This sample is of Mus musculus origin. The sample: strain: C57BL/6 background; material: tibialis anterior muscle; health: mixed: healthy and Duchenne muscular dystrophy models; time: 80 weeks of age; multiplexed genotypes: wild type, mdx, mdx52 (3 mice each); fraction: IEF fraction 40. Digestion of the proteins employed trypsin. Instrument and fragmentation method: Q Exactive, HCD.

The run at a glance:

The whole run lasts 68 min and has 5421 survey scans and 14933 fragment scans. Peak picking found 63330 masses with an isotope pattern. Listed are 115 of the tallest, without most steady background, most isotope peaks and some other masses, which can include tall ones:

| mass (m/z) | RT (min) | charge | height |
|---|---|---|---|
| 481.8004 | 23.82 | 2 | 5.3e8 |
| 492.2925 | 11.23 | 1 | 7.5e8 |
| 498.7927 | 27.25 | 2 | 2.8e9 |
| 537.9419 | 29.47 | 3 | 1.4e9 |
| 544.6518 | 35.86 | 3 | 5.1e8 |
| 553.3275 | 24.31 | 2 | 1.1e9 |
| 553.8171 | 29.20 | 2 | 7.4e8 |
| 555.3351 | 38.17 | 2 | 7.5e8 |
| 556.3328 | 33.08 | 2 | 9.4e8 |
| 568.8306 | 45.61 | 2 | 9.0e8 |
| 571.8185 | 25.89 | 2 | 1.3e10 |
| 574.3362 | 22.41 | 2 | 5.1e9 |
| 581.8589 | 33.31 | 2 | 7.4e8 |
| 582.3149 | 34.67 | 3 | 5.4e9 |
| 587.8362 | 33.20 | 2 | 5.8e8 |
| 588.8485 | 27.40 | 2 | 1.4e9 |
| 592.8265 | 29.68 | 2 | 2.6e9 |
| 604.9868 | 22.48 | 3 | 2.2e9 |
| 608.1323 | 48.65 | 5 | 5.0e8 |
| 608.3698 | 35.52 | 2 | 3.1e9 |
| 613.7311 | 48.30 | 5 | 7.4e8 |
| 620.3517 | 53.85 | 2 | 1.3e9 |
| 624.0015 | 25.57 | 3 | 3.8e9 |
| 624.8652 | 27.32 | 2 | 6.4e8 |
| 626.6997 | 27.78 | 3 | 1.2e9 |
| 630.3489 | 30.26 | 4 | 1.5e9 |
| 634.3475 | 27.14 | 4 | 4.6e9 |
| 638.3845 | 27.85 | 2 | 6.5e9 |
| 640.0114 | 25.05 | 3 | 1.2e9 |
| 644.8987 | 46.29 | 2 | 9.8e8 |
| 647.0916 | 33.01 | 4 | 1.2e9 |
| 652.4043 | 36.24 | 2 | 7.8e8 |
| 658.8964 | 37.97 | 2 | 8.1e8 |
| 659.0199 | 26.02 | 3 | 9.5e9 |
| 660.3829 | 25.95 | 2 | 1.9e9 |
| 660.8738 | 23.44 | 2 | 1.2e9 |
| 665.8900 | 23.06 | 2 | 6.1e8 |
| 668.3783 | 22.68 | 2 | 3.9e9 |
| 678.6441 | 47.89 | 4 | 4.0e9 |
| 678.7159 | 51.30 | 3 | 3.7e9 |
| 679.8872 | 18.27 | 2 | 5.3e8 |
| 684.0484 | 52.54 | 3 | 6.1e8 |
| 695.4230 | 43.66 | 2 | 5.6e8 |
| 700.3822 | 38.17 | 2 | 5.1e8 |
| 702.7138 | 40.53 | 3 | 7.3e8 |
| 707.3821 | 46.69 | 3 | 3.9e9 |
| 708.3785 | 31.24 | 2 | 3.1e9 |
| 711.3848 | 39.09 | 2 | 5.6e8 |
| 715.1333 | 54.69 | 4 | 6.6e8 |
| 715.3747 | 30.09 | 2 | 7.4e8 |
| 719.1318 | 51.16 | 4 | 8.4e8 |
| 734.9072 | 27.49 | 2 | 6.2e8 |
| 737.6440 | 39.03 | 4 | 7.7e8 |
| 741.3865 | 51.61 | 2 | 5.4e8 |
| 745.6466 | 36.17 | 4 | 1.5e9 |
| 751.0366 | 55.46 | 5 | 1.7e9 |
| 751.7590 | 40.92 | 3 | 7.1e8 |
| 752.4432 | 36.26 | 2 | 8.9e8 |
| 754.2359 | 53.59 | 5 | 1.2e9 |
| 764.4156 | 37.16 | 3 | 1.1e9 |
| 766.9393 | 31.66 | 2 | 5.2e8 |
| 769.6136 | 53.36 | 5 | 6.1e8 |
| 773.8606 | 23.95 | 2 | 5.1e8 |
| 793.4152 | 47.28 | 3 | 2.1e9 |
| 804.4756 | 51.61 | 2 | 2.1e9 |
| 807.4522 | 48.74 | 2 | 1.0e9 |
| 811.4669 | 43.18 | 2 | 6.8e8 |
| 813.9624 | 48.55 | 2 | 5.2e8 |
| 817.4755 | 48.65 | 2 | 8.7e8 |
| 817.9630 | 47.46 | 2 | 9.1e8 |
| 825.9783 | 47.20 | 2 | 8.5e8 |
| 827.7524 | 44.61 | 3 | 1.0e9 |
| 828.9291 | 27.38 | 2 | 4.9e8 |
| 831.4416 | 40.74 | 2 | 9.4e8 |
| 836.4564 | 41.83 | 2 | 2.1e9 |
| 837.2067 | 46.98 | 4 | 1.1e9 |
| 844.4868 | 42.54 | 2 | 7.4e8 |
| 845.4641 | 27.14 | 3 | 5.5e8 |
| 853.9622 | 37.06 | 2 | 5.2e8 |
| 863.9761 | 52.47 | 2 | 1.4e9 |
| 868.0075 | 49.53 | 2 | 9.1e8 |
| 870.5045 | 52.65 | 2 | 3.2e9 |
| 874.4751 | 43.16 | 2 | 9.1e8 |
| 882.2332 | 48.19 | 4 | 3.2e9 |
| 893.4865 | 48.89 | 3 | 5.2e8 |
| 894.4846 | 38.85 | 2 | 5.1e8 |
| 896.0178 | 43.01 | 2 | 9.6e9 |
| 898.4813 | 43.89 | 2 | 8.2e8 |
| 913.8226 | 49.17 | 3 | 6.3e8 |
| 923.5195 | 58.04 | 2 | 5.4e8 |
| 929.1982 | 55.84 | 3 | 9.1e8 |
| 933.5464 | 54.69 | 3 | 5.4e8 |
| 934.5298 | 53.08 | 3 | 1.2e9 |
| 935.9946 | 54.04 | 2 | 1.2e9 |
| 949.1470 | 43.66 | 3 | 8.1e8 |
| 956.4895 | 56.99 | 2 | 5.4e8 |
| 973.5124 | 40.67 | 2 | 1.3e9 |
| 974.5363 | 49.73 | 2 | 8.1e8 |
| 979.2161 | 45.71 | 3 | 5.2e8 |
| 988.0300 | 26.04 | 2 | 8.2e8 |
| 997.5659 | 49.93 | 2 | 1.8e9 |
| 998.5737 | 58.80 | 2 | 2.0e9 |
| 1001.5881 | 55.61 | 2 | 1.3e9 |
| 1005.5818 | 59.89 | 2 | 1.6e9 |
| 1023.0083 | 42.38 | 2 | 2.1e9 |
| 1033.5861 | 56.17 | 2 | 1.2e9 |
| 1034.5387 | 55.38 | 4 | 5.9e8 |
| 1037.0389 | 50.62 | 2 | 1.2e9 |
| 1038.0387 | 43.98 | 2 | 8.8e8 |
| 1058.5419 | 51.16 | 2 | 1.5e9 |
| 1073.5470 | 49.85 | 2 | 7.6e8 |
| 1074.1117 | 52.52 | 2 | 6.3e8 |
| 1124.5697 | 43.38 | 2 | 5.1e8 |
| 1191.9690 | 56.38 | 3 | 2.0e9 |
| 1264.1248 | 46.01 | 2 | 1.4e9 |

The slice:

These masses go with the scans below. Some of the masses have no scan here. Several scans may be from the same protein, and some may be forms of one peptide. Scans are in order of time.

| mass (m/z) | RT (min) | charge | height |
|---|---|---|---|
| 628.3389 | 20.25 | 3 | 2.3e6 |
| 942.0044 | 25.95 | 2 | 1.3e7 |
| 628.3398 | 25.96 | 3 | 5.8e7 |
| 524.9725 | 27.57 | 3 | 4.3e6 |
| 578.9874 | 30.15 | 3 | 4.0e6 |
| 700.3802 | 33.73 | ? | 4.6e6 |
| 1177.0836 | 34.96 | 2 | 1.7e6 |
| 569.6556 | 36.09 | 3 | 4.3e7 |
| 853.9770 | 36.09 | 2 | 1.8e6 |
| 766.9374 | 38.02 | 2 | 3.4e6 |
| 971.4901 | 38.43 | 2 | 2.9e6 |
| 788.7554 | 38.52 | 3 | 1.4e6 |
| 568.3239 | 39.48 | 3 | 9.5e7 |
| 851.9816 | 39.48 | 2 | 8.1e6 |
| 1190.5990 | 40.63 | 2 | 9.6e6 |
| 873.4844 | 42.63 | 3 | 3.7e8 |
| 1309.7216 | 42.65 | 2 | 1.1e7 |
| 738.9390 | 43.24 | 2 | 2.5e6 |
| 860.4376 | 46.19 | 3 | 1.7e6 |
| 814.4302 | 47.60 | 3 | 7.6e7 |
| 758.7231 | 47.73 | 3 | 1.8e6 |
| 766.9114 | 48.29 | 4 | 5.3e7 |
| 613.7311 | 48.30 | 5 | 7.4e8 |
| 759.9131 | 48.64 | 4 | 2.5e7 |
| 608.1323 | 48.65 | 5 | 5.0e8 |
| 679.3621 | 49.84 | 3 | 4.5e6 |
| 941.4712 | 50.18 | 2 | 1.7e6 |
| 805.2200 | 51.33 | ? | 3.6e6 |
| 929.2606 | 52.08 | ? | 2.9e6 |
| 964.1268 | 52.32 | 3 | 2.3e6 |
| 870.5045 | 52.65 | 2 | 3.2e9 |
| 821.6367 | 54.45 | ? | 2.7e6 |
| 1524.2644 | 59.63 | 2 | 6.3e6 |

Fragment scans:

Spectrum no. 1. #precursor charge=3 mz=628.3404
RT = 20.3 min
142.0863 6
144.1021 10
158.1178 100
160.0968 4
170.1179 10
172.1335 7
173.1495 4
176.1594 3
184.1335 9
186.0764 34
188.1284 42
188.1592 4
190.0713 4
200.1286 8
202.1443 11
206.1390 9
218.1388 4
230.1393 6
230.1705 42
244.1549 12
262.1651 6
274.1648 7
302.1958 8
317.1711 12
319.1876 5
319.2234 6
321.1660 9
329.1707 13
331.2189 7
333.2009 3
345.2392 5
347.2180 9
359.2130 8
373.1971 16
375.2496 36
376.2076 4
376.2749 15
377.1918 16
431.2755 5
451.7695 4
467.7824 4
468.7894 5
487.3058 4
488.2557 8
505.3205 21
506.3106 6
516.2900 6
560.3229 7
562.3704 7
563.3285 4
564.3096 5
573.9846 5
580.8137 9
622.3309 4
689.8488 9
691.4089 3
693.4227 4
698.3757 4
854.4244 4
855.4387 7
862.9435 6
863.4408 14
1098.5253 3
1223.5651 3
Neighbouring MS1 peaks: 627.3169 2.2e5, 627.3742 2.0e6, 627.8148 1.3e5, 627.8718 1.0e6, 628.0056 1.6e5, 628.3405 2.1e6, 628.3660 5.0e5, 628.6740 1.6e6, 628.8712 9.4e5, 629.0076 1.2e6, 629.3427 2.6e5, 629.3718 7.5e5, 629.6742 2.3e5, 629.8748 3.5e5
Candidate: (tmt)-EEGK(tmt)EEW(diox)EK(tmt), probability 0.90
Peak labels:
mz,ion
230.1705,cleaved tag
505.3205,y2
376.2749,y1
244.1549,y2-H2O(2+)
580.8137,b6(2+)
689.8488,b7(2+)
359.2130,b1
488.2557,b2
331.2189,a1
516.2900,b5(2+)
451.7695,b4(2+)
487.3058,y2-H2O
698.3757,y7(2+)
622.3309,parent-H2O(3+)

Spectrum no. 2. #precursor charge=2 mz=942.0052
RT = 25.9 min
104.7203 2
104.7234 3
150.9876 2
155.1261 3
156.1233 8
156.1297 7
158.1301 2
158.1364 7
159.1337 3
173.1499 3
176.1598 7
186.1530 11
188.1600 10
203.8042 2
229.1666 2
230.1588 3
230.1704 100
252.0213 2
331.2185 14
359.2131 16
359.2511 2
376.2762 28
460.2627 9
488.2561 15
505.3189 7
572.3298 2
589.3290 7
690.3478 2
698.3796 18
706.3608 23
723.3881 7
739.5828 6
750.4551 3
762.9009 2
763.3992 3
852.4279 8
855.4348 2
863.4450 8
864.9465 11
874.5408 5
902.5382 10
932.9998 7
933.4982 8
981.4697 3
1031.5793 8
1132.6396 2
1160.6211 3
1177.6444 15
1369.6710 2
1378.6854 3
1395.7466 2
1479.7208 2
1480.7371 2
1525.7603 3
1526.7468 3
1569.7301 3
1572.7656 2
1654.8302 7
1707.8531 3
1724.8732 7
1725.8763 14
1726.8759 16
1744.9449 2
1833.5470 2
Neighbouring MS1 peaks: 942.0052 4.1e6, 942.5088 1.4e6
The same neutral mass as scan 1, in a different charge state, but 6 min later. The peaks in common include that scan's b1, b2, y1, y2 and y7(2+).
Candidate: (tmt)-EEGK(tmt)EEW(diox)EK(tmt), probability 0.90
Peak labels:
mz,ion
230.1704,cleaved tag
376.2762,y1
706.3608,y3-NH3
698.3796,y7(2+)
359.2131,b1
488.2561,b2
331.2185,a1
902.5382,b4
460.2627,a2
933.4982,parent-NH3(2+)
1031.5793,b5
852.4279,y4
723.3881,y3
505.3189,y2
932.9998,parent-H2O(2+)
874.5408,a4
1378.6854,b7
981.4697,y5
1160.6211,b6
763.3992,y8(2+) 13C
762.9009,y8(2+)
1395.7466,y7
359.2511,y1-NH3

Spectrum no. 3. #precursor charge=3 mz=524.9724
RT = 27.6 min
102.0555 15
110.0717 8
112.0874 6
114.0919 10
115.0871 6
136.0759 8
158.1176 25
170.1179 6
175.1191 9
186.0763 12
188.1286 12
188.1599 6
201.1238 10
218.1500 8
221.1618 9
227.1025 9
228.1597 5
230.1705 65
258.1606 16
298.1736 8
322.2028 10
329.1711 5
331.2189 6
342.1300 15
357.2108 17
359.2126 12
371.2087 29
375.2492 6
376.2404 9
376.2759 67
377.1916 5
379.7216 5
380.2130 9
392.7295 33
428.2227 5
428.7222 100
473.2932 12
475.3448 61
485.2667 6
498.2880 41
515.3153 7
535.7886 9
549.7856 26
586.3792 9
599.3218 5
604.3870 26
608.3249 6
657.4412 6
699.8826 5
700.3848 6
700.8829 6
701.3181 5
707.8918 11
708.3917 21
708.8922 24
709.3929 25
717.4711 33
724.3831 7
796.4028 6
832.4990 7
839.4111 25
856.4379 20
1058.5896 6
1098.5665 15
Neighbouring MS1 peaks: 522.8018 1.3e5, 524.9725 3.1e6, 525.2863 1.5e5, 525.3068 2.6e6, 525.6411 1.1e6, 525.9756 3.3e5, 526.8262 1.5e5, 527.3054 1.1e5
Candidate: (tmt)-ERPEDLEVK(tmt), probability 0.99
Peak labels:
mz,ion
428.7222,b5(2+)
376.2759,y1
230.1705,cleaved tag
475.3448,y2
498.2880,b2-NH3
717.4711,y4
371.2087,b4(2+)
549.7856,b7(2+)
604.3870,y3
839.4111,b5-NH3
856.4379,b5
258.1606,b2(2+)
102.0555,immonium E
1098.5665,b7
342.1300,int. PED
359.2126,b1
586.3792,y3-H2O
227.1025,int. PE
298.1736,b3-NH3(2+)
724.3831,b4-NH3
515.3153,b2
832.4990,y5
112.0874,immonium R-NH3
331.2189,a1
485.2667,b6(2+)
1058.5896,y7
599.3218,b8(2+)

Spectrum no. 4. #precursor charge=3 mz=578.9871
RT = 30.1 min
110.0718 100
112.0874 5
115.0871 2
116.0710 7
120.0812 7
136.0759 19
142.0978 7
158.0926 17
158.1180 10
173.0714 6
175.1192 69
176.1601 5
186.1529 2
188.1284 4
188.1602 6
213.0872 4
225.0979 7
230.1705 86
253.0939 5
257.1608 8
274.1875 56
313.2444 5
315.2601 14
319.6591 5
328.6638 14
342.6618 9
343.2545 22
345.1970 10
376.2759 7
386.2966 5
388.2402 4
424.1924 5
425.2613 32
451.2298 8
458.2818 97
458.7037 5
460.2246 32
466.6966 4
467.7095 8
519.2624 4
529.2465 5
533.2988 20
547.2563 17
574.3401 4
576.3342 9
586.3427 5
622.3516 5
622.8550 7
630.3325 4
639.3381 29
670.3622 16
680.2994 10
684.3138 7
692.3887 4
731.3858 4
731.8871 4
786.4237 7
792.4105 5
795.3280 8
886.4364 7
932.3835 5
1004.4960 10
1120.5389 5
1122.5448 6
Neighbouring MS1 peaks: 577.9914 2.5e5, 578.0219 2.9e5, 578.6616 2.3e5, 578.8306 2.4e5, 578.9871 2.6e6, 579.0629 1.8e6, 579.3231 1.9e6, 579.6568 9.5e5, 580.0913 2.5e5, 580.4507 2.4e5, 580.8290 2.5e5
Candidate: (tmt)-LDPDTDK(tmt)W(diox)VR, probability 0.90
Peak labels:
mz,ion
458.2818,b2
230.1705,cleaved tag
175.1192,y1
274.1875,y2
425.2613,y4(2+)
639.3381,y8(2+)
343.2545,b1
533.2988,y6(2+)
158.0926,y1-NH3
670.3622,b4
315.2601,a1
1004.4960,int. PDTDK(tmt)W(diox)
576.3342,int. K(tmt)W(diox)
257.1608,y2-NH3
886.4364,b6
786.4237,int. PDTDK(tmt)
622.8550,b7(2+) 13C
622.3516,b7(2+)
792.4105,int. TDK(tmt)W(diox)
112.0874,immonium R-NH3
731.8871,b8(2+) 13C
213.0872,int. DP
731.3858,b8(2+)
574.3401,int. TDK(tmt)
630.3325,y8-H2O(2+)

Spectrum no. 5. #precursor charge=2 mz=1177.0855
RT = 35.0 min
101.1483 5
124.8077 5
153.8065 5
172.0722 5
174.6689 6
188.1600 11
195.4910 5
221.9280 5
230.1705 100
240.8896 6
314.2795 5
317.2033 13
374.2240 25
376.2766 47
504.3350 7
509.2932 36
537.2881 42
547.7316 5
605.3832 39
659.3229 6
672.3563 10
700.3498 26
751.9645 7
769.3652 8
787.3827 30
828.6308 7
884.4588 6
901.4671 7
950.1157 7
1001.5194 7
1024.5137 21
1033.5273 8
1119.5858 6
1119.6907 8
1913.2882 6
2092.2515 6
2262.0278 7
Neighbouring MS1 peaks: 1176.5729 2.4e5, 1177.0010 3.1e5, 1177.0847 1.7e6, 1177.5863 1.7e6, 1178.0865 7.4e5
Candidate: (tmt)-SGYYSLTAENSSGSDTQK(tmt), probability 0.99
Peak labels:
mz,ion
230.1705,cleaved tag
376.2766,y1
537.2881,b3
605.3832,y3
509.2932,a3
787.3827,b5
700.3498,b4
374.2240,b2
317.2033,b1
672.3563,a4
504.3350,y2
1001.5194,b7

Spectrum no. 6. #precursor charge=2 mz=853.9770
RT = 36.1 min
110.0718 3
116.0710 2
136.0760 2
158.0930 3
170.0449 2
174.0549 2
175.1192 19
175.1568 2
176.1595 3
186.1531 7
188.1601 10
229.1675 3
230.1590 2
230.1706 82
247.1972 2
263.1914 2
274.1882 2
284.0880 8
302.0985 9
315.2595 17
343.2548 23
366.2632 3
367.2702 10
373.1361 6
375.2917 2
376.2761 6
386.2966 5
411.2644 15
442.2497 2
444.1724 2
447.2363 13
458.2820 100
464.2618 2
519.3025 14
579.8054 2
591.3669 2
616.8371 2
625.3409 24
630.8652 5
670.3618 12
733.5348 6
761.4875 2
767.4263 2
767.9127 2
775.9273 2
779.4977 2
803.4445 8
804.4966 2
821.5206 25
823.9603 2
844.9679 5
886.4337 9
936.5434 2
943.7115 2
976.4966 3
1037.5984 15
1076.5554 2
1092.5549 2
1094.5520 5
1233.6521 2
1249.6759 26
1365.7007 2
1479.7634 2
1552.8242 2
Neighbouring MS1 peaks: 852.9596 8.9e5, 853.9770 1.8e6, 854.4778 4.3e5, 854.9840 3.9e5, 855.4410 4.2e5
Relative to scan 4, this peptide measures about 28.00 Da lighter. Shared peaks include that scan's b1, b2, b4, b6, y1 and y2. Moved by the same mass, divided by the ion's charge: scan 4's y6(2+) to 519.3025, y8(2+) to 625.3409.
Candidate: (tmt)-LDPDTDK(tmt)W(kyn)VR, probability 0.90
Peak labels:
mz,ion
458.2820,b2
230.1706,cleaved tag
1249.6759,y8
821.5206,y4
625.3409,y8(2+)
343.2548,b1
175.1192,y1
315.2595,a1
1037.5984,y6
519.3025,y6(2+)
447.2363,y3-NH3
670.3618,b4
886.4337,b6
844.9679,parent-H2O(2+)
158.0930,y1-NH3
976.4966,int. PDTDK(tmt)W(kyn)
804.4966,y4-NH3
464.2618,y3
274.1882,y2
936.5434,y5

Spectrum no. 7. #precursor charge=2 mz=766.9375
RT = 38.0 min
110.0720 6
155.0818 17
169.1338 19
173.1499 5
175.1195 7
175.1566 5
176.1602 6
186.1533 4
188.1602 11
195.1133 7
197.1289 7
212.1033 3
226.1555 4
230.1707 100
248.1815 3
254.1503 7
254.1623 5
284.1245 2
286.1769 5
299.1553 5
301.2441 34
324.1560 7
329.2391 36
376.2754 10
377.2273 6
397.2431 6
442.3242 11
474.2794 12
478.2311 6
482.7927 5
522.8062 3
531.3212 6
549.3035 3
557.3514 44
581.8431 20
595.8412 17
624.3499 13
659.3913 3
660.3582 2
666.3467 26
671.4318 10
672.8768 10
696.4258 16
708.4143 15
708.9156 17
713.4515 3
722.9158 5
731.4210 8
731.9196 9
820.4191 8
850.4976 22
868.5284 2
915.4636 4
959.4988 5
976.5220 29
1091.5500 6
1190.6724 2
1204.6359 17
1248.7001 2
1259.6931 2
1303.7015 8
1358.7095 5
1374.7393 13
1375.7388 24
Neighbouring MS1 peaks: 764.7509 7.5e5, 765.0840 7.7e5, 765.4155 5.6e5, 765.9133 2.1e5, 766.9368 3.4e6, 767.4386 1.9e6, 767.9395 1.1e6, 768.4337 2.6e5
Candidate: (tmt)-VLDRPGPPEGPVA, probability 0.99
Peak labels:
mz,ion
230.1707,cleaved tag
557.3514,b3
329.2391,b1
301.2441,a1
976.5220,y10
666.3467,y7
850.4976,b6-NH3
169.1338,int. PV-CO
595.8412,b9(2+)
155.0818,int. PG
1204.6359,y12
696.4258,b4-NH3
624.3499,b10(2+)
474.2794,b7-NH3(2+)
442.3242,b2
672.8768,b11(2+)
820.4191,y9
254.1503,int. GPV
324.1560,int. PPE
195.1133,int. PP
197.1289,int. PV
1091.5500,y11
478.2311,int. PGPPE
531.3212,b8(2+)
286.1769,y3
959.4988,y10-NH3
254.1623,int. RP
482.7927,b7(2+)
522.8062,b8-NH3(2+)
713.4515,b4
284.1245,int. PEG
1190.6724,b9

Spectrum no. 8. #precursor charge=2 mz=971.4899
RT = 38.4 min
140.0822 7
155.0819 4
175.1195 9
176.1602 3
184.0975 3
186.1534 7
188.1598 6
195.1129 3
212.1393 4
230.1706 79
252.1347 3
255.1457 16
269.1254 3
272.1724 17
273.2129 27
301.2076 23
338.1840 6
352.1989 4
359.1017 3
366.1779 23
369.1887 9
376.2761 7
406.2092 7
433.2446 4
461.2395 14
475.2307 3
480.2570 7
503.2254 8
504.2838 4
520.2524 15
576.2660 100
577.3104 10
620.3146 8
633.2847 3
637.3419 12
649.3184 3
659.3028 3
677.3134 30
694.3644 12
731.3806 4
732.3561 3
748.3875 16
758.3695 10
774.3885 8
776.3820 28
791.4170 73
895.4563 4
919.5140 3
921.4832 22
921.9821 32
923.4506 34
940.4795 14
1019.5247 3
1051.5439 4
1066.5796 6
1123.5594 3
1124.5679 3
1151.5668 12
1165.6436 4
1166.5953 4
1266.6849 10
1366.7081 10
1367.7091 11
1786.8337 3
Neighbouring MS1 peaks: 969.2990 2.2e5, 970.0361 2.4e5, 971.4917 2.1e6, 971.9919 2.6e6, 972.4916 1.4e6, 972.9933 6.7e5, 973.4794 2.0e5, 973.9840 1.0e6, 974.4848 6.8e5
Candidate: (tmt)-AC(cam)DTVFK(succ)PGPPGNPR, probability 0.90
Peak labels:
mz,ion
576.2660,b3
230.1706,cleaved tag
791.4170,y8
923.4506,b6
677.3134,b4
776.3820,b5
273.2129,a1
366.1779,int. PPGN
301.2076,b1
272.1724,y2
255.1457,y2-NH3
748.3875,a5
520.2524,int. PGPPGN
461.2395,b2
1151.5668,b7
694.3644,y7
637.3419,y6
1367.7091,y12 13C
1366.7081,y12
758.3695,b5-H2O
369.1887,y3-NH3
175.1195,y1
620.3146,y6-NH3
774.3885,y8-NH3
406.2092,int. PGPPG
433.2446,a2
155.0819,int. PG
895.4563,a6
1166.5953,y10
1124.5679,a7 13C
659.3028,b4-H2O
252.1347,int. PGP
269.1254,int. PGN
649.3184,a4
1123.5594,a7
195.1129,int. PP
1019.5247,y9

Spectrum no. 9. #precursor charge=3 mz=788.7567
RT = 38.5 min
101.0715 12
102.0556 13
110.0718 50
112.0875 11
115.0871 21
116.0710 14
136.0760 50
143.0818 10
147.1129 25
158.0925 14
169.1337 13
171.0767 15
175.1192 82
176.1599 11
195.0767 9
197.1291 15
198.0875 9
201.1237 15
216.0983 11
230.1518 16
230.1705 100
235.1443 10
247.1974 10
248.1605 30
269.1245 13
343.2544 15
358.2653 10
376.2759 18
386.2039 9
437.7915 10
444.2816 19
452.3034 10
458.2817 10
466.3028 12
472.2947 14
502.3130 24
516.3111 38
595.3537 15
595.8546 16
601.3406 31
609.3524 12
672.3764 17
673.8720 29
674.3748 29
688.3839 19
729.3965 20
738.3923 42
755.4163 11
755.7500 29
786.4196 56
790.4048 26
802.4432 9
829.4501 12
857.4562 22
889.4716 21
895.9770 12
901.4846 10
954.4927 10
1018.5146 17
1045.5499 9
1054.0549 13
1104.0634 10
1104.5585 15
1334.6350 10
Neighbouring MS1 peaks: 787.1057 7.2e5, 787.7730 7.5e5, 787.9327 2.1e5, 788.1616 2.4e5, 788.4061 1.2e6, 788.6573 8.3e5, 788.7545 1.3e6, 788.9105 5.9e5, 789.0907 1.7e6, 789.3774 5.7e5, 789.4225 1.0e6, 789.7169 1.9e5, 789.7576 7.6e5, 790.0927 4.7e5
Candidate: (tmt)-K(succ)K(tmt)SEWEEVTNTAVER, probability 0.80
Peak labels:
mz,ion
230.1705,cleaved tag
175.1192,y1
738.3923,b7(2+)
516.3111,b4(2+)
674.3748,b6(2+) 13C
673.8720,b6(2+)
790.4048,y7
889.4716,y8
1018.5146,y9
158.0925,y1-NH3
102.0556,immonium E
829.4501,b9-H2O(2+)
609.3524,b5(2+)
112.0875,immonium R-NH3
458.2817,b1
386.2039,y3-NH3

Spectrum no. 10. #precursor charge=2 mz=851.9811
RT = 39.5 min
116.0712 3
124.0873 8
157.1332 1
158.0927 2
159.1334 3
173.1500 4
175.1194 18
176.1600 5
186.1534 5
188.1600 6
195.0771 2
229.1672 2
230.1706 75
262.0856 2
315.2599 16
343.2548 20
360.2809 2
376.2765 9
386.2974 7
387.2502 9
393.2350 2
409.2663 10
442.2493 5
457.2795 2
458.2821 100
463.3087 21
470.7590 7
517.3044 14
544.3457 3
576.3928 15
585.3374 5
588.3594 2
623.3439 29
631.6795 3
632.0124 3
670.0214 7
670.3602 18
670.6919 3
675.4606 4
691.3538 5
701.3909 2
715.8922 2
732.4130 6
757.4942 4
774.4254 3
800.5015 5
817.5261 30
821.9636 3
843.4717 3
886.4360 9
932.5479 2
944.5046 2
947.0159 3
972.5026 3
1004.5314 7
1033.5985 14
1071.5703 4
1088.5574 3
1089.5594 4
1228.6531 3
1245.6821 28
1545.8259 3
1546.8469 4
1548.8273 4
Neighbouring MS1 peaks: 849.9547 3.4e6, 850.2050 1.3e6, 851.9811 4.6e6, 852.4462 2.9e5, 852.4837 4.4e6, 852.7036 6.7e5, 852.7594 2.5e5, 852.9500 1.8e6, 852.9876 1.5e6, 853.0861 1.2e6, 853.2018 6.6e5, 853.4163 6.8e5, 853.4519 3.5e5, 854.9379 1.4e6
Compared with scan 6, this peptide measures about 3.99 Da lighter. Shared peaks include that scan's b1, b2, b4, b6 and y1. Shifted by that mass, divided by the ion's charge: that scan's y4 to 817.5261, y5 to 932.5479, y6 to 1033.5985, y6(2+) to 517.3044, y8 to 1245.6821.
Candidate: (tmt)-LDPDTDK(tmt)WVR, probability 0.99
Peak labels:
mz,ion
458.2821,b2
230.1706,cleaved tag
817.5261,y4
623.3439,y8(2+)
1245.6821,y8
343.2548,b1
175.1194,y1
670.3602,b4
315.2599,a1
1033.5985,y6
517.3044,y6(2+)
886.4360,b6
800.5015,y4-NH3
1228.6531,y8-NH3
843.4717,parent-NH3(2+)
972.5026,int. PDTDK(tmt)W
544.3457,int. K(tmt)W
158.0927,y1-NH3
932.5479,y5

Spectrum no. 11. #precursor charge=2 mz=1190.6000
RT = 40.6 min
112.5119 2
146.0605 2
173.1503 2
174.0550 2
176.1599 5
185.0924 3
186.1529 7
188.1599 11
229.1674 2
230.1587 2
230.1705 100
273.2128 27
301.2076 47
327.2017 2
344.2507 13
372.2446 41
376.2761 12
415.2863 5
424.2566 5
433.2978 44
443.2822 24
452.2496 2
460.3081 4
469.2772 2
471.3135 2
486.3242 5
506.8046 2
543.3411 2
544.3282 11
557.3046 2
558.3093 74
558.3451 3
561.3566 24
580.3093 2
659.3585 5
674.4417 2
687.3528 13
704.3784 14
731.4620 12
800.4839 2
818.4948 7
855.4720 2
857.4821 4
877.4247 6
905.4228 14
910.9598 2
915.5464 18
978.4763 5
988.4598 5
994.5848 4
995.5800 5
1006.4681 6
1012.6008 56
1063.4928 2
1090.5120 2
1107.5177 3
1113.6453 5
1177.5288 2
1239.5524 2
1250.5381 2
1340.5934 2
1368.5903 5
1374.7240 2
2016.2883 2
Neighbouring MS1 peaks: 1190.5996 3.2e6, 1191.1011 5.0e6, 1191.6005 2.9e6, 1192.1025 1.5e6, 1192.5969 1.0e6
Candidate: (tmt)-AAADEW(diox)TTC(cam)TPPSGLQGK(tmt), probability 0.90
Peak labels:
mz,ion
230.1705,cleaved tag
558.3093,b4
1012.6008,y8
301.2076,b1
433.2978,y2
372.2446,b2
273.2128,a1
561.3566,y3
443.2822,b3
915.5464,y7
905.4228,b6
344.2507,a2
687.3528,b5
376.2761,y1
731.4620,y5
544.3282,y3-NH3
818.4948,y6
1006.4681,b7
877.4247,a6
659.3585,a5
988.4598,b7-H2O
415.2863,a3
1368.5903,b10
1113.6453,y9
978.4763,a7
995.5800,y8-NH3
994.5848,y8-H2O
1107.5177,b8
185.0924,int. PS
580.3093,int. PPSGLQ
452.2496,int. PPSGL
1374.7240,y11
1340.5934,a10
674.4417,y4
800.4839,y6-H2O

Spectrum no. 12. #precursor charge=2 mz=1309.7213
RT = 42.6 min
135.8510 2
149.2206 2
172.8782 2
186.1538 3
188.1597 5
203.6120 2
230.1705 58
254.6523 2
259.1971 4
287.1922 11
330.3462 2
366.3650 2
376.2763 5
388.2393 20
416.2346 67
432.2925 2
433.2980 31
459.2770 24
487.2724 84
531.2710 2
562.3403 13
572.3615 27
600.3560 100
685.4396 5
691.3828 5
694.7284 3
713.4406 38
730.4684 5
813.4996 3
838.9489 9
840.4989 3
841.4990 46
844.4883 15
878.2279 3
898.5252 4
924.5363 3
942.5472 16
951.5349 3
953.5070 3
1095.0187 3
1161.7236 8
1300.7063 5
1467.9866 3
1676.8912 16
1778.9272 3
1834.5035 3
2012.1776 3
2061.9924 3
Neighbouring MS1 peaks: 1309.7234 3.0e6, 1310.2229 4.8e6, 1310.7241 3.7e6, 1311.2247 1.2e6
Candidate: (tmt)-GEALLQTPEC(cam)EIK(tmt)EEGK(tmt), probability 0.99
Peak labels:
mz,ion
600.3560,b4
487.2724,b3
416.2346,b2
230.1705,cleaved tag
841.4990,b6
713.4406,b5
433.2980,y2
572.3615,a4
459.2770,a3
388.2393,a2
942.5472,b7
1676.8912,y10
562.3403,y3
287.1922,b1
838.9489,y10(2+)
1161.7236,y6
376.2763,y1
691.3828,y4
1300.7063,parent-H2O(2+)
259.1971,a1
924.5363,b7-H2O
813.4996,a6
953.5070,y12(2+)

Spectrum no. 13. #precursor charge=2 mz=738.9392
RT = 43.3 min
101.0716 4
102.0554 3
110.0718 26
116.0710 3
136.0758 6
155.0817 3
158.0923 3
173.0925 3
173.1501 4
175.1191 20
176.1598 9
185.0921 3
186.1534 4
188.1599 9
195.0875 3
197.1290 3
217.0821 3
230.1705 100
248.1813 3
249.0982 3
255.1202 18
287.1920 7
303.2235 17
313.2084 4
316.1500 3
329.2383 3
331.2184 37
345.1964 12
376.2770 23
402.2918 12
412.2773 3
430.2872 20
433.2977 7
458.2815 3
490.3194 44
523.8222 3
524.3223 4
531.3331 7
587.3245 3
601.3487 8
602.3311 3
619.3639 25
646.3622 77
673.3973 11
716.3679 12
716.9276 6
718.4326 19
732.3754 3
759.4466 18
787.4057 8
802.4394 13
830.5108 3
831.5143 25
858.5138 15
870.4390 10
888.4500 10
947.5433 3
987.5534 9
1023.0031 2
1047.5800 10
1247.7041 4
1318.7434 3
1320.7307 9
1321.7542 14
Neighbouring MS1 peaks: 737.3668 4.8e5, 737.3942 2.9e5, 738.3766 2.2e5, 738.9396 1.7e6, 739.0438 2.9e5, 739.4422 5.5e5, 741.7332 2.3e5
Candidate: (tmt)-TVTDLVEGGK(tmt), probability 0.99
Peak labels:
mz,ion
230.1705,cleaved tag
646.3622,b4
490.3194,y3
331.2184,b1
831.5143,y6
619.3639,y4
376.2770,y1
430.2872,b2
718.4326,y5
759.4466,b5
303.2235,a1
858.5138,b6
402.2918,a2
987.5534,b7
601.3487,y4-H2O
531.3331,b3
433.2977,y2
217.0821,int. TD
102.0554,immonium E
602.3311,y4-NH3
316.1500,int. VTD
412.2773,b2-H2O

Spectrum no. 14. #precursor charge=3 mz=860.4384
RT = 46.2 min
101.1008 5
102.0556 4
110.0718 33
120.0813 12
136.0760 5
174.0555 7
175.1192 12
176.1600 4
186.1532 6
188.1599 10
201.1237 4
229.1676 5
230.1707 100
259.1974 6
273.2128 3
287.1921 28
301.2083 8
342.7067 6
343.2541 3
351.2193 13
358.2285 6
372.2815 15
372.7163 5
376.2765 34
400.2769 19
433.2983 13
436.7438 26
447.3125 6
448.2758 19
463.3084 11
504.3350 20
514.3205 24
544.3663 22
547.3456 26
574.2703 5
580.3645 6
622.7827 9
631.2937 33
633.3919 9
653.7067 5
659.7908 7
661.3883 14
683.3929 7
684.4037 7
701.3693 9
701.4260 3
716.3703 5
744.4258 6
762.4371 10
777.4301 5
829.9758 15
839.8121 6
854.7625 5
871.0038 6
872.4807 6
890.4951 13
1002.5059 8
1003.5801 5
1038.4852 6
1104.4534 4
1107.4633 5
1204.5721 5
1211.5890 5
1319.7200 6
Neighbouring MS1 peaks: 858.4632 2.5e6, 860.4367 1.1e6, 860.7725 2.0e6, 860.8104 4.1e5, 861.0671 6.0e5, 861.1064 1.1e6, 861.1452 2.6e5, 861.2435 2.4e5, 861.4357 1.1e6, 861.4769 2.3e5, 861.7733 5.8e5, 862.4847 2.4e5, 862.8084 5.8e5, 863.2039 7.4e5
Candidate: (tmt)-GINFTQLSIDNC(cam)DRN(-nh3)DAGK(tmt), probability 0.70
Peak labels:
mz,ion
230.1707,cleaved tag
376.2765,y1
631.2937,y9(2+)
287.1921,b1
436.7438,y6(2+)
514.3205,b3
504.3350,y3
400.2769,b2
372.2815,a2
661.3883,b4
890.4951,b6
433.2983,y2
120.0813,immonium F
762.4371,b5
633.3919,a4
622.7827,y9-NH3(2+)
872.4807,y6
259.1974,a1
1038.4852,b16(2+)
744.4258,b5-H2O
574.2703,y8(2+)
854.7625,parent-NH3(3+)
1003.5801,b7
201.1237,int. LS

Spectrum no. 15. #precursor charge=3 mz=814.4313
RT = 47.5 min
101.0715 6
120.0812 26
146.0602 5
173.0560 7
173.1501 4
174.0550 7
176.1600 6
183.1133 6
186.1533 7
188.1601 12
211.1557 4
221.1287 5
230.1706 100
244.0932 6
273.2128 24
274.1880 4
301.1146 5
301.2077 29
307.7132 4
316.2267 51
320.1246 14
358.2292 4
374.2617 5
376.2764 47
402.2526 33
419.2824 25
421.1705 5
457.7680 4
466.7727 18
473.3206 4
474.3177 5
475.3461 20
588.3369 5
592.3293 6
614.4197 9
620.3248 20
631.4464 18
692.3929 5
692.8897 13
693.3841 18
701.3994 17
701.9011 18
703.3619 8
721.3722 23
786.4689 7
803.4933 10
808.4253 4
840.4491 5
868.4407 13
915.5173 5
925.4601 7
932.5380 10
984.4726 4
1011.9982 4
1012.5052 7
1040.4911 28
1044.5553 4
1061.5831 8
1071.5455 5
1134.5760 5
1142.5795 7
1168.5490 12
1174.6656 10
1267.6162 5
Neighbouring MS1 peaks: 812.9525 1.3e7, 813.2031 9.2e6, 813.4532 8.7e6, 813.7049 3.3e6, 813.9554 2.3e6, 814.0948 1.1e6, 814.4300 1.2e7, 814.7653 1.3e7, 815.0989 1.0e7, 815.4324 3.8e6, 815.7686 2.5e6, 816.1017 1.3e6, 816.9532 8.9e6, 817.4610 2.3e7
Candidate: (tmt)-ATW(diox)TFGDQVLEEGDRVK(tmt), probability 0.90
Peak labels:
mz,ion
230.1706,cleaved tag
316.2267,y3(2+)
376.2764,y1
402.2526,b2
301.2077,b1
1040.4911,b7
120.0812,immonium F
273.2128,a1
721.3722,b4
620.3248,b3
475.3461,y2
466.7727,y6(2+)
701.9011,y10(2+) 13C
631.4464,y3
701.3994,y10(2+)
320.1246,int. TW(diox)
692.8897,y10-NH3(2+)
868.4407,b5
1168.5490,b8
803.4933,y5
1174.6656,y8
932.5380,y6
614.4197,y3-NH3
703.3619,b4-H2O
1061.5831,y7
786.4689,y5-NH3
1012.5052,y15-NH3(2+) 13C
173.0560,int. GD
925.4601,b6
592.3293,a3
244.0932,int. DQ
101.0715,immonium Q
692.3929,y10-H2O(2+)
840.4491,a5
421.1705,int. TW(diox)T
1267.6162,b9
301.1146,int. GDQ
915.5173,y6-NH3
374.2617,a2
307.7132,y3-NH3(2+)
1044.5553,y7-NH3
808.4253,parent-H2O(3+)
457.7680,y6-H2O(2+)
1011.9982,y15-NH3(2+)

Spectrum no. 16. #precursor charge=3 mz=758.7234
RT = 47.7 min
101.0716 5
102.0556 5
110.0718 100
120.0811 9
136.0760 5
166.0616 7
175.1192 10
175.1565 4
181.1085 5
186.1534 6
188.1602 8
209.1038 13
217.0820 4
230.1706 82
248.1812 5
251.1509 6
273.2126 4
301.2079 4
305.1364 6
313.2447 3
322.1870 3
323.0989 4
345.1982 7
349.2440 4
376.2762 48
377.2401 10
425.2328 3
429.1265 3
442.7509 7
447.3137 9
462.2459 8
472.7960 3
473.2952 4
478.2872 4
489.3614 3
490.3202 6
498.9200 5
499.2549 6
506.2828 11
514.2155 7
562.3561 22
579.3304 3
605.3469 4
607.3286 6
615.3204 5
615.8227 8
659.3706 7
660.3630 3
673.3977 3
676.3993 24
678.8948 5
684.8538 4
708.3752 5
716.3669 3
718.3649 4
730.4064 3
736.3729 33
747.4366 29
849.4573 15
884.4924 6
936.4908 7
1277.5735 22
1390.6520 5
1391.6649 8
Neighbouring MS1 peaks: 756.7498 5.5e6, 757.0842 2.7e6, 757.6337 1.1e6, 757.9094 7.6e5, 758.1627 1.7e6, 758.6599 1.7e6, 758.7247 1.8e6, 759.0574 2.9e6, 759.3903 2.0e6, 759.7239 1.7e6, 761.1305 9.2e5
Candidate: (tmt)-FETEISED(-h2o)DIHANWK(tmt), probability 0.40 / (tmt)-FETEISEDD(-h2o)IHANWK(tmt), probability 0.40 / (tmt)-FETEISE(-h2o)DDIHANWK(tmt), probability 0.05
Peak labels for the first candidate:
mz,ion
110.0718,immonium H
230.1706,cleaved tag
376.2762,y1
736.3729,b4
747.4366,y4
676.3993,y3
1277.5735,b9
562.3561,y2
849.4573,b5
209.1038,int. HA
506.2828,b2
377.2401,b1
120.0811,immonium F
1391.6649,b10 13C
936.4908,b6
442.7509,y5(2+)
659.3706,y3-NH3
251.1509,int. IH
607.3286,b3
884.4924,y5
102.0556,immonium E
181.1085,int. HA-CO
708.3752,a4
1390.6520,b10
217.0820,int. SE
478.2872,a2
349.2440,a1
718.3649,b4-H2O
579.3304,a3
429.1265,int. SED(-h2o)D
322.1870,int. IHA
730.4064,y4-NH3

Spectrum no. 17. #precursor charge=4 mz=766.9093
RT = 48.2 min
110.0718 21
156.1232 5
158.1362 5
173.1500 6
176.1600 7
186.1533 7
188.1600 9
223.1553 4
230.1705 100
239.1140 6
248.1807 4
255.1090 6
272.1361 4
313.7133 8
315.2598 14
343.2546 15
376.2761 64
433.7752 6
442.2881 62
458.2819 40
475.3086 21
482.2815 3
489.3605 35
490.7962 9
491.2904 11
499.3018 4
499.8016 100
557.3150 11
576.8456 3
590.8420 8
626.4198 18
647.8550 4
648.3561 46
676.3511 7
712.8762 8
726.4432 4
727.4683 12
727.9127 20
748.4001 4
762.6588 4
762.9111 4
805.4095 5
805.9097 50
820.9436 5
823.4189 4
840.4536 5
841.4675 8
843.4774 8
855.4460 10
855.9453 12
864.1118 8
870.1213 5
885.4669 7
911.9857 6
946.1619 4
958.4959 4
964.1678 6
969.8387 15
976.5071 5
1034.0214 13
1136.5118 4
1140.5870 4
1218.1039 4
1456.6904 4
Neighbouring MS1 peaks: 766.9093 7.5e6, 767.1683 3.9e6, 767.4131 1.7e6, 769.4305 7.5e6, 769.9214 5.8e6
Candidate: (tmt)-IDW(diox)FK(tmt)DEADVLEDDRTHIK(tmt), probability 0.90
Peak labels:
mz,ion
499.8016,y6(2+)
230.1705,cleaved tag
376.2761,y1
442.2881,y5(2+)
805.9097,b9(2+)
648.3561,b6(2+)
458.2819,b2
489.3605,y2
110.0718,immonium H
727.9127,y10(2+)
626.4198,y3
343.2546,b1
315.2598,a1
1034.0214,b13(2+)
855.9453,b10(2+) 13C
727.4683,y4
557.3150,y7(2+)
491.2904,y6-NH3(2+)
855.4460,b10(2+)
490.7962,y6-H2O(2+)
313.7133,y3(2+)
590.8420,b5(2+)
712.8762,b7(2+)
885.4669,y13(2+)
676.3511,b3
433.7752,y5-NH3(2+)
239.1140,int. TH
911.9857,b11(2+)
805.4095,b4-H2O
976.5071,b12(2+)
820.9436,y12(2+)
823.4189,b4
762.9111,parent-NH3(4+) 13C
762.6588,parent-NH3(4+)
272.1361,int. DR
748.4001,b8(2+)

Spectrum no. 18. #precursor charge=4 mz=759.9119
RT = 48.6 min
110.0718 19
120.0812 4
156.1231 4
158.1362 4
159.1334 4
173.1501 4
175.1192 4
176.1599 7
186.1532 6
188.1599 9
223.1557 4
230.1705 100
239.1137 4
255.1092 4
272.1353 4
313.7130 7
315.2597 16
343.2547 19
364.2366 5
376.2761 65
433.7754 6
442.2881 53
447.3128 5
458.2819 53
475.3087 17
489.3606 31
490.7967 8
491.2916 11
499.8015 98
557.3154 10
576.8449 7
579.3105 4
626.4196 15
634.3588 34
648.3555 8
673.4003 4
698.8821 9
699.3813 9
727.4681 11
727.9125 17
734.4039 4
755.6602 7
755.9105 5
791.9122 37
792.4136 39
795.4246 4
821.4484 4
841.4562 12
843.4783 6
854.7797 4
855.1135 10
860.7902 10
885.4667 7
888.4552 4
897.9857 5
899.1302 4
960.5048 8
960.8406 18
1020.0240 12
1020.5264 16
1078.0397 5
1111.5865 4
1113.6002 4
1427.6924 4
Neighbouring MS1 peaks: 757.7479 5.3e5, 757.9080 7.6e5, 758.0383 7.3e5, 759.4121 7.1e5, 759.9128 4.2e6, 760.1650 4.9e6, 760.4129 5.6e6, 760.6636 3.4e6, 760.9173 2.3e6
Relative to scan 17, the neutral mass is about 27.99 Da lighter. The peaks in common include that scan's y3, y3(2+), y4, y5(2+), y6(2+), y7(2+), y10(2+) and y13(2+). Moved by the same mass, divided by the ion's charge: scan 17's b3 to 648.3555, b4 to 795.4246, b5(2+) to 576.8449, b6(2+) to 634.3588, b7(2+) to 698.8821.
Candidate: (tmt)-IDW(kyn)FK(tmt)DEADVLEDDRTHIK(tmt), probability 0.90
Peak labels:
mz,ion
230.1705,cleaved tag
499.8015,y6(2+)
376.2761,y1
458.2819,b2
442.2881,y5(2+)
792.4136,b9(2+) 13C
791.9122,b9(2+)
634.3588,b6(2+)
489.3606,y2
110.0718,immonium H
343.2547,b1
727.9125,y10(2+)
1020.5264,b13(2+) 13C
315.2597,a1
626.4196,y3
1020.0240,b13(2+)
491.2916,y6-NH3(2+)
727.4681,y4
557.3154,y7(2+)
699.3813,b7(2+) 13C
698.8821,b7(2+)
648.3555,b3
490.7967,y6-H2O(2+)
755.6602,parent-NH3(4+)
885.4667,y13(2+)
313.7130,y3(2+)
576.8449,b5(2+)
433.7754,y5-NH3(2+)
364.2366,y4(2+)
897.9857,b11(2+)
755.9105,parent-NH3(4+) 13C
272.1353,int. DR
120.0812,immonium F
734.4039,b8(2+)
795.4246,b4
239.1137,int. TH

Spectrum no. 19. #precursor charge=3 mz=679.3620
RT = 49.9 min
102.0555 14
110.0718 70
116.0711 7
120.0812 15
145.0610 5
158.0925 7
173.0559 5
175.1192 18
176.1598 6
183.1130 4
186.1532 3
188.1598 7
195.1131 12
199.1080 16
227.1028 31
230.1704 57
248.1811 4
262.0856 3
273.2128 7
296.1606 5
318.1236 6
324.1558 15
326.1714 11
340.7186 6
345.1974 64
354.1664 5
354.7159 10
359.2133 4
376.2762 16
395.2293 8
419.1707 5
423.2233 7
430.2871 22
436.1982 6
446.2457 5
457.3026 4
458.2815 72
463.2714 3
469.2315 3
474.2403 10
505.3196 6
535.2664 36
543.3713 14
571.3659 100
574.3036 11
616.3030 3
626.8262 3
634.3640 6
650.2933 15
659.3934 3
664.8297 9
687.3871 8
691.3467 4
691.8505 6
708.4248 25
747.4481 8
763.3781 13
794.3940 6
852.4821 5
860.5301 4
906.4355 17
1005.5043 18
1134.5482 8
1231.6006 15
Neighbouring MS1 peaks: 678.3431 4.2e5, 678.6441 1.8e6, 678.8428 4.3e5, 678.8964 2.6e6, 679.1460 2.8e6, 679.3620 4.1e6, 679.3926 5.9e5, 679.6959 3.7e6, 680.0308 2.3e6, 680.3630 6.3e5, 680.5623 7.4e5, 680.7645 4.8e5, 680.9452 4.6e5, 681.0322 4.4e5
Candidate: (tmt)-DILHPPEVE(me)LDVTC(cam)R, probability 0.90
Peak labels:
mz,ion
571.3659,b3
458.2815,b2
110.0718,immonium H
345.1974,b1
230.1704,cleaved tag
535.2664,y4
227.1028,int. PE
708.4248,b4
430.2871,a2
175.1192,y1
1005.5043,y8
906.4355,y7
199.1080,int. PE-CO
324.1558,int. PPE
1231.6006,y10
650.2933,y5
102.0555,immonium E
543.3713,a3
763.3781,y6
195.1131,int. PP
326.1714,int. PEV
354.7159,b4(2+)
664.8297,y11(2+)
1134.5482,y9
423.2233,int. PPEV
158.0925,y1-NH3
436.1982,y3
318.1236,y2-NH3
419.1707,y3-NH3
616.3030,y10(2+)
262.0856,int. TC(cam)
469.2315,int. PEVE(me)

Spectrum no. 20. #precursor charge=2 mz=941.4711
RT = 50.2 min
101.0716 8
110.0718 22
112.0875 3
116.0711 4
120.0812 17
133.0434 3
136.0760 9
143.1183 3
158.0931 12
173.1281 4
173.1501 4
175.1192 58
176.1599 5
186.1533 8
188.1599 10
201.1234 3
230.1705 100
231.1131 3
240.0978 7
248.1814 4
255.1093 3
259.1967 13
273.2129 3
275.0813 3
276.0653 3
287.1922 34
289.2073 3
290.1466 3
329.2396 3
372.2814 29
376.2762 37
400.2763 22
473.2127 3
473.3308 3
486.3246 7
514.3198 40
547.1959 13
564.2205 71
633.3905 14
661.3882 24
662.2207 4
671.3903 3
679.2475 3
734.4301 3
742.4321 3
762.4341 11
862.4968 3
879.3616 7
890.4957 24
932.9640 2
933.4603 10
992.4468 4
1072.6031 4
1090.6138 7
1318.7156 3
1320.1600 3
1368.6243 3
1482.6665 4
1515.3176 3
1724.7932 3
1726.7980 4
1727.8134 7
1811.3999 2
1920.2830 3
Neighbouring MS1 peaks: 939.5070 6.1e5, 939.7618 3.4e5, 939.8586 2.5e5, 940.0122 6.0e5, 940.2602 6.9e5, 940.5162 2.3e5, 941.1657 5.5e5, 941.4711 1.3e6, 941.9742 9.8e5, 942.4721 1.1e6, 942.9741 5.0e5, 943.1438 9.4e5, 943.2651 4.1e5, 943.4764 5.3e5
Candidate: (tmt)-GINFTQLSIDNC(cam)DR, probability 0.99
Peak labels:
mz,ion
230.1705,cleaved tag
564.2205,y4
175.1192,y1
514.3198,b3
287.1922,b1
372.2814,a2
661.3882,b4
890.4957,b6
400.2763,b2
120.0812,immonium F
633.3905,a4
547.1959,y4-NH3
259.1967,a1
158.0931,y1-NH3
762.4341,b5
101.0716,immonium Q
486.3246,a3
879.3616,y7
1090.6138,b8
992.4468,y8
1072.6031,b8-H2O
1482.6665,y12
662.2207,y5-NH3
173.1281,int. LS-CO
112.0875,immonium R-NH3
679.2475,y5
276.0653,int. C(cam)D
290.1466,y2
1318.7156,b10
1368.6243,y11
201.1234,int. LS
862.4968,a6
275.0813,int. NC(cam)
133.0434,immonium C(cam)
932.9640,parent-NH3(2+)

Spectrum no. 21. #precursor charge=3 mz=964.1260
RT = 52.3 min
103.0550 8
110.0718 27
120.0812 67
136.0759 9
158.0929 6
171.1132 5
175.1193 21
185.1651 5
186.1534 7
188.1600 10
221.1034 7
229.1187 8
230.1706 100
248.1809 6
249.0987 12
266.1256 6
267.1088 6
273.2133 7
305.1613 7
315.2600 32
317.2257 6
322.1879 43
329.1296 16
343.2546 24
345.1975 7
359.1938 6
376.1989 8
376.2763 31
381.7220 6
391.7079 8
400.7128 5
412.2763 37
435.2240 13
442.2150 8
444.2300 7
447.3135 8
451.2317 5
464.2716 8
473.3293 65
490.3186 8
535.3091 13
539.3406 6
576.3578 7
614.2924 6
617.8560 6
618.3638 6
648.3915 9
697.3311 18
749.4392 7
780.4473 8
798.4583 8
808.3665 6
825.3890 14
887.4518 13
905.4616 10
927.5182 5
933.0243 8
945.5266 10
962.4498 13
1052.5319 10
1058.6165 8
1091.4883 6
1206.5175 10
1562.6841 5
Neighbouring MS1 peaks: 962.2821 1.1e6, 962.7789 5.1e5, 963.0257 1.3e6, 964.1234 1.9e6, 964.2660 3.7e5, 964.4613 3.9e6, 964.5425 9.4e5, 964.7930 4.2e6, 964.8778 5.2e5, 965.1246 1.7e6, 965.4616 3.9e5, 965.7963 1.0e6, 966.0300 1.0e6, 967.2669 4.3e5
Candidate: (tmt)-LC(cam)P(ox)TTSFLVENLDEHQM(ox)YEFR, probability 0.35
Peak labels:
mz,ion
230.1706,cleaved tag
120.0812,immonium F
322.1879,y2
315.2600,a1
110.0718,immonium H
343.2546,b1
175.1193,y1
697.3311,y5-CH4SO
825.3890,y6-CH4SO
887.4518,b6-H2O
962.4498,y7-CH4SO
1052.5319,b7
1206.5175,y9-CH4SO
905.4616,b6
136.0759,immonium Y
305.1613,y2-NH3
158.0929,y1-NH3
614.2924,y4
1091.4883,y8-CH4SO
451.2317,y3
1562.6841,y12-CH4SO

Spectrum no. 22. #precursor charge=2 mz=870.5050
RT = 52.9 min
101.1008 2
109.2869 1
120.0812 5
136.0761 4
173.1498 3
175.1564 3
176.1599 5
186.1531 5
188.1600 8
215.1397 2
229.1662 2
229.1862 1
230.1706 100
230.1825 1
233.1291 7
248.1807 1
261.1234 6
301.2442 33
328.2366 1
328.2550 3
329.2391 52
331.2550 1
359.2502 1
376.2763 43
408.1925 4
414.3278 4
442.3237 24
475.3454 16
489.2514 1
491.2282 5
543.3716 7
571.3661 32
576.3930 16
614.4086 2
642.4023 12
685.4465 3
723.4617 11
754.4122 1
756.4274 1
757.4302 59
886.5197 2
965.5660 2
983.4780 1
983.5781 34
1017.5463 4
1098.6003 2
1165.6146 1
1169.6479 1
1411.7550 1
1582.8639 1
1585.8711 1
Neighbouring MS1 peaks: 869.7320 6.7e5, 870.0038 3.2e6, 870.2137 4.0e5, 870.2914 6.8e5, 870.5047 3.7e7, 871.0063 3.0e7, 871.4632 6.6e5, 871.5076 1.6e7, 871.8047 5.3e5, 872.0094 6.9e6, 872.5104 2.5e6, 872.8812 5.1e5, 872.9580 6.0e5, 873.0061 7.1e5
Candidate: (tmt)-VLEADPYFTVK(tmt), probability 0.99
Peak labels:
mz,ion
230.1706,cleaved tag
757.4302,b5
329.2391,b1
376.2763,y1
983.5781,y6
301.2442,a1
571.3661,b3
442.3237,b2
576.3930,y3
475.3454,y2
642.4023,b4
723.4617,y4
233.1291,int. PY-CO
543.3716,a3
261.1234,int. PY
120.0812,immonium F
136.0761,immonium Y
414.3278,a2
408.1925,int. PYF
1017.5463,b7
965.5660,y6-H2O
1098.6003,y7
614.4086,a4
886.5197,y5
359.2502,y1-NH3
1169.6479,y8

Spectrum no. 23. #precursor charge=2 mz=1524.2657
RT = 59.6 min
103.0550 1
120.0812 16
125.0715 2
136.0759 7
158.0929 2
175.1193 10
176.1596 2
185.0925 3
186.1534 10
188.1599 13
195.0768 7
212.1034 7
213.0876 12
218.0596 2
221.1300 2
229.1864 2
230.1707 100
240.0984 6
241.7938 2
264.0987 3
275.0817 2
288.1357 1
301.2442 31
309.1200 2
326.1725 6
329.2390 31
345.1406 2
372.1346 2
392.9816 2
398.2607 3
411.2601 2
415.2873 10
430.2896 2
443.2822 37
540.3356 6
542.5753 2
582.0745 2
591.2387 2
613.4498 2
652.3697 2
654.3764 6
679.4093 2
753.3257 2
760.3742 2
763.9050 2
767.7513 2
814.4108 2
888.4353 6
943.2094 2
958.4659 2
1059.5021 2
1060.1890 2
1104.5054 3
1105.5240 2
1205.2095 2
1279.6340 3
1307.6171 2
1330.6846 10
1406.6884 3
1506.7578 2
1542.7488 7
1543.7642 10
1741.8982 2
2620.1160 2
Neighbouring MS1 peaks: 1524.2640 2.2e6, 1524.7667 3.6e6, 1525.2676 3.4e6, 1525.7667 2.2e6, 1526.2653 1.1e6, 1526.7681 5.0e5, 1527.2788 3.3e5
Candidate: (tmt)-VNPNC(cam)GSTTFVVPDLISEQQYFFR, probability 0.99
Peak labels:
mz,ion
230.1707,cleaved tag
443.2822,b2
329.2390,b1
301.2442,a1
120.0812,immonium F
213.0876,int. PD
1330.6846,y10
415.2873,a2
175.1193,y1
1543.7642,y12 13C
212.1034,int. NP
136.0759,immonium Y
1542.7488,y12
888.4353,y6
654.3764,b4
326.1725,int. PDL
540.3356,b3
1104.5054,y8
1406.6884,b11
185.0925,int. PD-CO
1279.6340,a10
814.4108,b5
1059.5021,b8
1307.6171,b10
372.1346,int. PNC(cam)
345.1406,int. SEQ
158.0929,y1-NH3
275.0817,int. NC(cam)
760.3742,y5
958.4659,b7
218.0596,int. C(cam)G

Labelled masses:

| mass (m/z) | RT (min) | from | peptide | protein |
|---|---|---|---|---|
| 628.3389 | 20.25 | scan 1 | (tmt)-EEGK(tmt)EEW(diox)EK(tmt) | Ttn |
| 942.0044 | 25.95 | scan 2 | (tmt)-EEGK(tmt)EEW(diox)EK(tmt) | Ttn |
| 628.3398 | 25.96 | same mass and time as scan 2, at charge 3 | (tmt)-EEGK(tmt)EEW(diox)EK(tmt) | Ttn |
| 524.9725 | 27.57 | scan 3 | (tmt)-ERPEDLEVK(tmt) | Ttn |
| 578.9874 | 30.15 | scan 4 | (tmt)-LDPDTDK(tmt)W(diox)VR | Ttn |
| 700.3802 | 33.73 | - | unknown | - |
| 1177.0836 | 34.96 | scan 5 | (tmt)-SGYYSLTAENSSGSDTQK(tmt) | Ttn |
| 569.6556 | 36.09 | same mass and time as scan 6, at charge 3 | (tmt)-LDPDTDK(tmt)W(kyn)VR | Ttn |
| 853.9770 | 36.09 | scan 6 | (tmt)-LDPDTDK(tmt)W(kyn)VR | Ttn |
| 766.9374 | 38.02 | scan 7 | (tmt)-VLDRPGPPEGPVA | Ttn |
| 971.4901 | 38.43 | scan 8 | (tmt)-AC(cam)DTVFK(succ)PGPPGNPR | Ttn |
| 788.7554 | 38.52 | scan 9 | (tmt)-K(succ)K(tmt)SEWEEVTNTAVER (uncertain) | Ttn, if the peptide is right |
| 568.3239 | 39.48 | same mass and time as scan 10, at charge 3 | (tmt)-LDPDTDK(tmt)WVR | Ttn |
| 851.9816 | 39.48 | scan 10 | (tmt)-LDPDTDK(tmt)WVR | Ttn |
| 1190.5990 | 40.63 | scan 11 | (tmt)-AAADEW(diox)TTC(cam)TPPSGLQGK(tmt) | Ttn |
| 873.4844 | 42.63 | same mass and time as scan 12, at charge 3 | (tmt)-GEALLQTPEC(cam)EIK(tmt)EEGK(tmt) | Ttn |
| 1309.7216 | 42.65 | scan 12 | (tmt)-GEALLQTPEC(cam)EIK(tmt)EEGK(tmt) | Ttn |
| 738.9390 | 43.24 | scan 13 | (tmt)-TVTDLVEGGK(tmt) | Ttn |
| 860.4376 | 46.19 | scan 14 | (tmt)-GINFTQLSIDNC(cam)DRN(-nh3)DAGK(tmt) (uncertain) | Ttn, if the peptide is right |
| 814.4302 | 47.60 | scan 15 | (tmt)-ATW(diox)TFGDQVLEEGDRVK(tmt) | Ttn |
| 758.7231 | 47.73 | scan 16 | (tmt)-FETEISED(-h2o)DIHANWK(tmt) (site uncertain) | Ttn |
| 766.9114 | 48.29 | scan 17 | (tmt)-IDW(diox)FK(tmt)DEADVLEDDRTHIK(tmt) | Ttn |
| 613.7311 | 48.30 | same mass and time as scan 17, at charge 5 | (tmt)-IDW(diox)FK(tmt)DEADVLEDDRTHIK(tmt) | Ttn |
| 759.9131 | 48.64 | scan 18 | (tmt)-IDW(kyn)FK(tmt)DEADVLEDDRTHIK(tmt) | Ttn |
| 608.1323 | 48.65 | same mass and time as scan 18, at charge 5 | (tmt)-IDW(kyn)FK(tmt)DEADVLEDDRTHIK(tmt) | Ttn |
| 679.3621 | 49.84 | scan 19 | (tmt)-DILHPPEVE(me)LDVTC(cam)R | Ttn |
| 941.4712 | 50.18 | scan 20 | (tmt)-GINFTQLSIDNC(cam)DR | Ttn |
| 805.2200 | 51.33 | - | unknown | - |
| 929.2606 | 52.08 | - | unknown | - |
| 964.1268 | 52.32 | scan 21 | (tmt)-LC(cam)P(ox)TTSFLVENLDEHQM(ox)YEFR (only a guess) | Ttn, if the peptide is right |
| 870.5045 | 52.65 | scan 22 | (tmt)-VLEADPYFTVK(tmt) | Ttn |
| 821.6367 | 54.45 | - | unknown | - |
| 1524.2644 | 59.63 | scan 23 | (tmt)-VNPNC(cam)GSTTFVVPDLISEQQYFFR | Ttn |

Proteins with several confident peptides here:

- Scans 1, 2, 3, 4, 5, 6, 7, 8, 10, 11, 12, 13, 15, 16, 17, 18, 19, 20, 22 and 23: 16 peptides of Titin (Ttn, A2ASS6). These scans cover residues 13447-13457, 13915-13929, 13932-13948, 15215-15231, 15711-15720, 17750-17773, 18250-18258, 18507-18515, 18639-18657, 19690-19704, 20755-20772, 22123-22132, 23538-23552, 24422-24434, 25863-25876 and 26833-26850 of its 35213 residues. Scans 9, 14 and 21 may belong here too.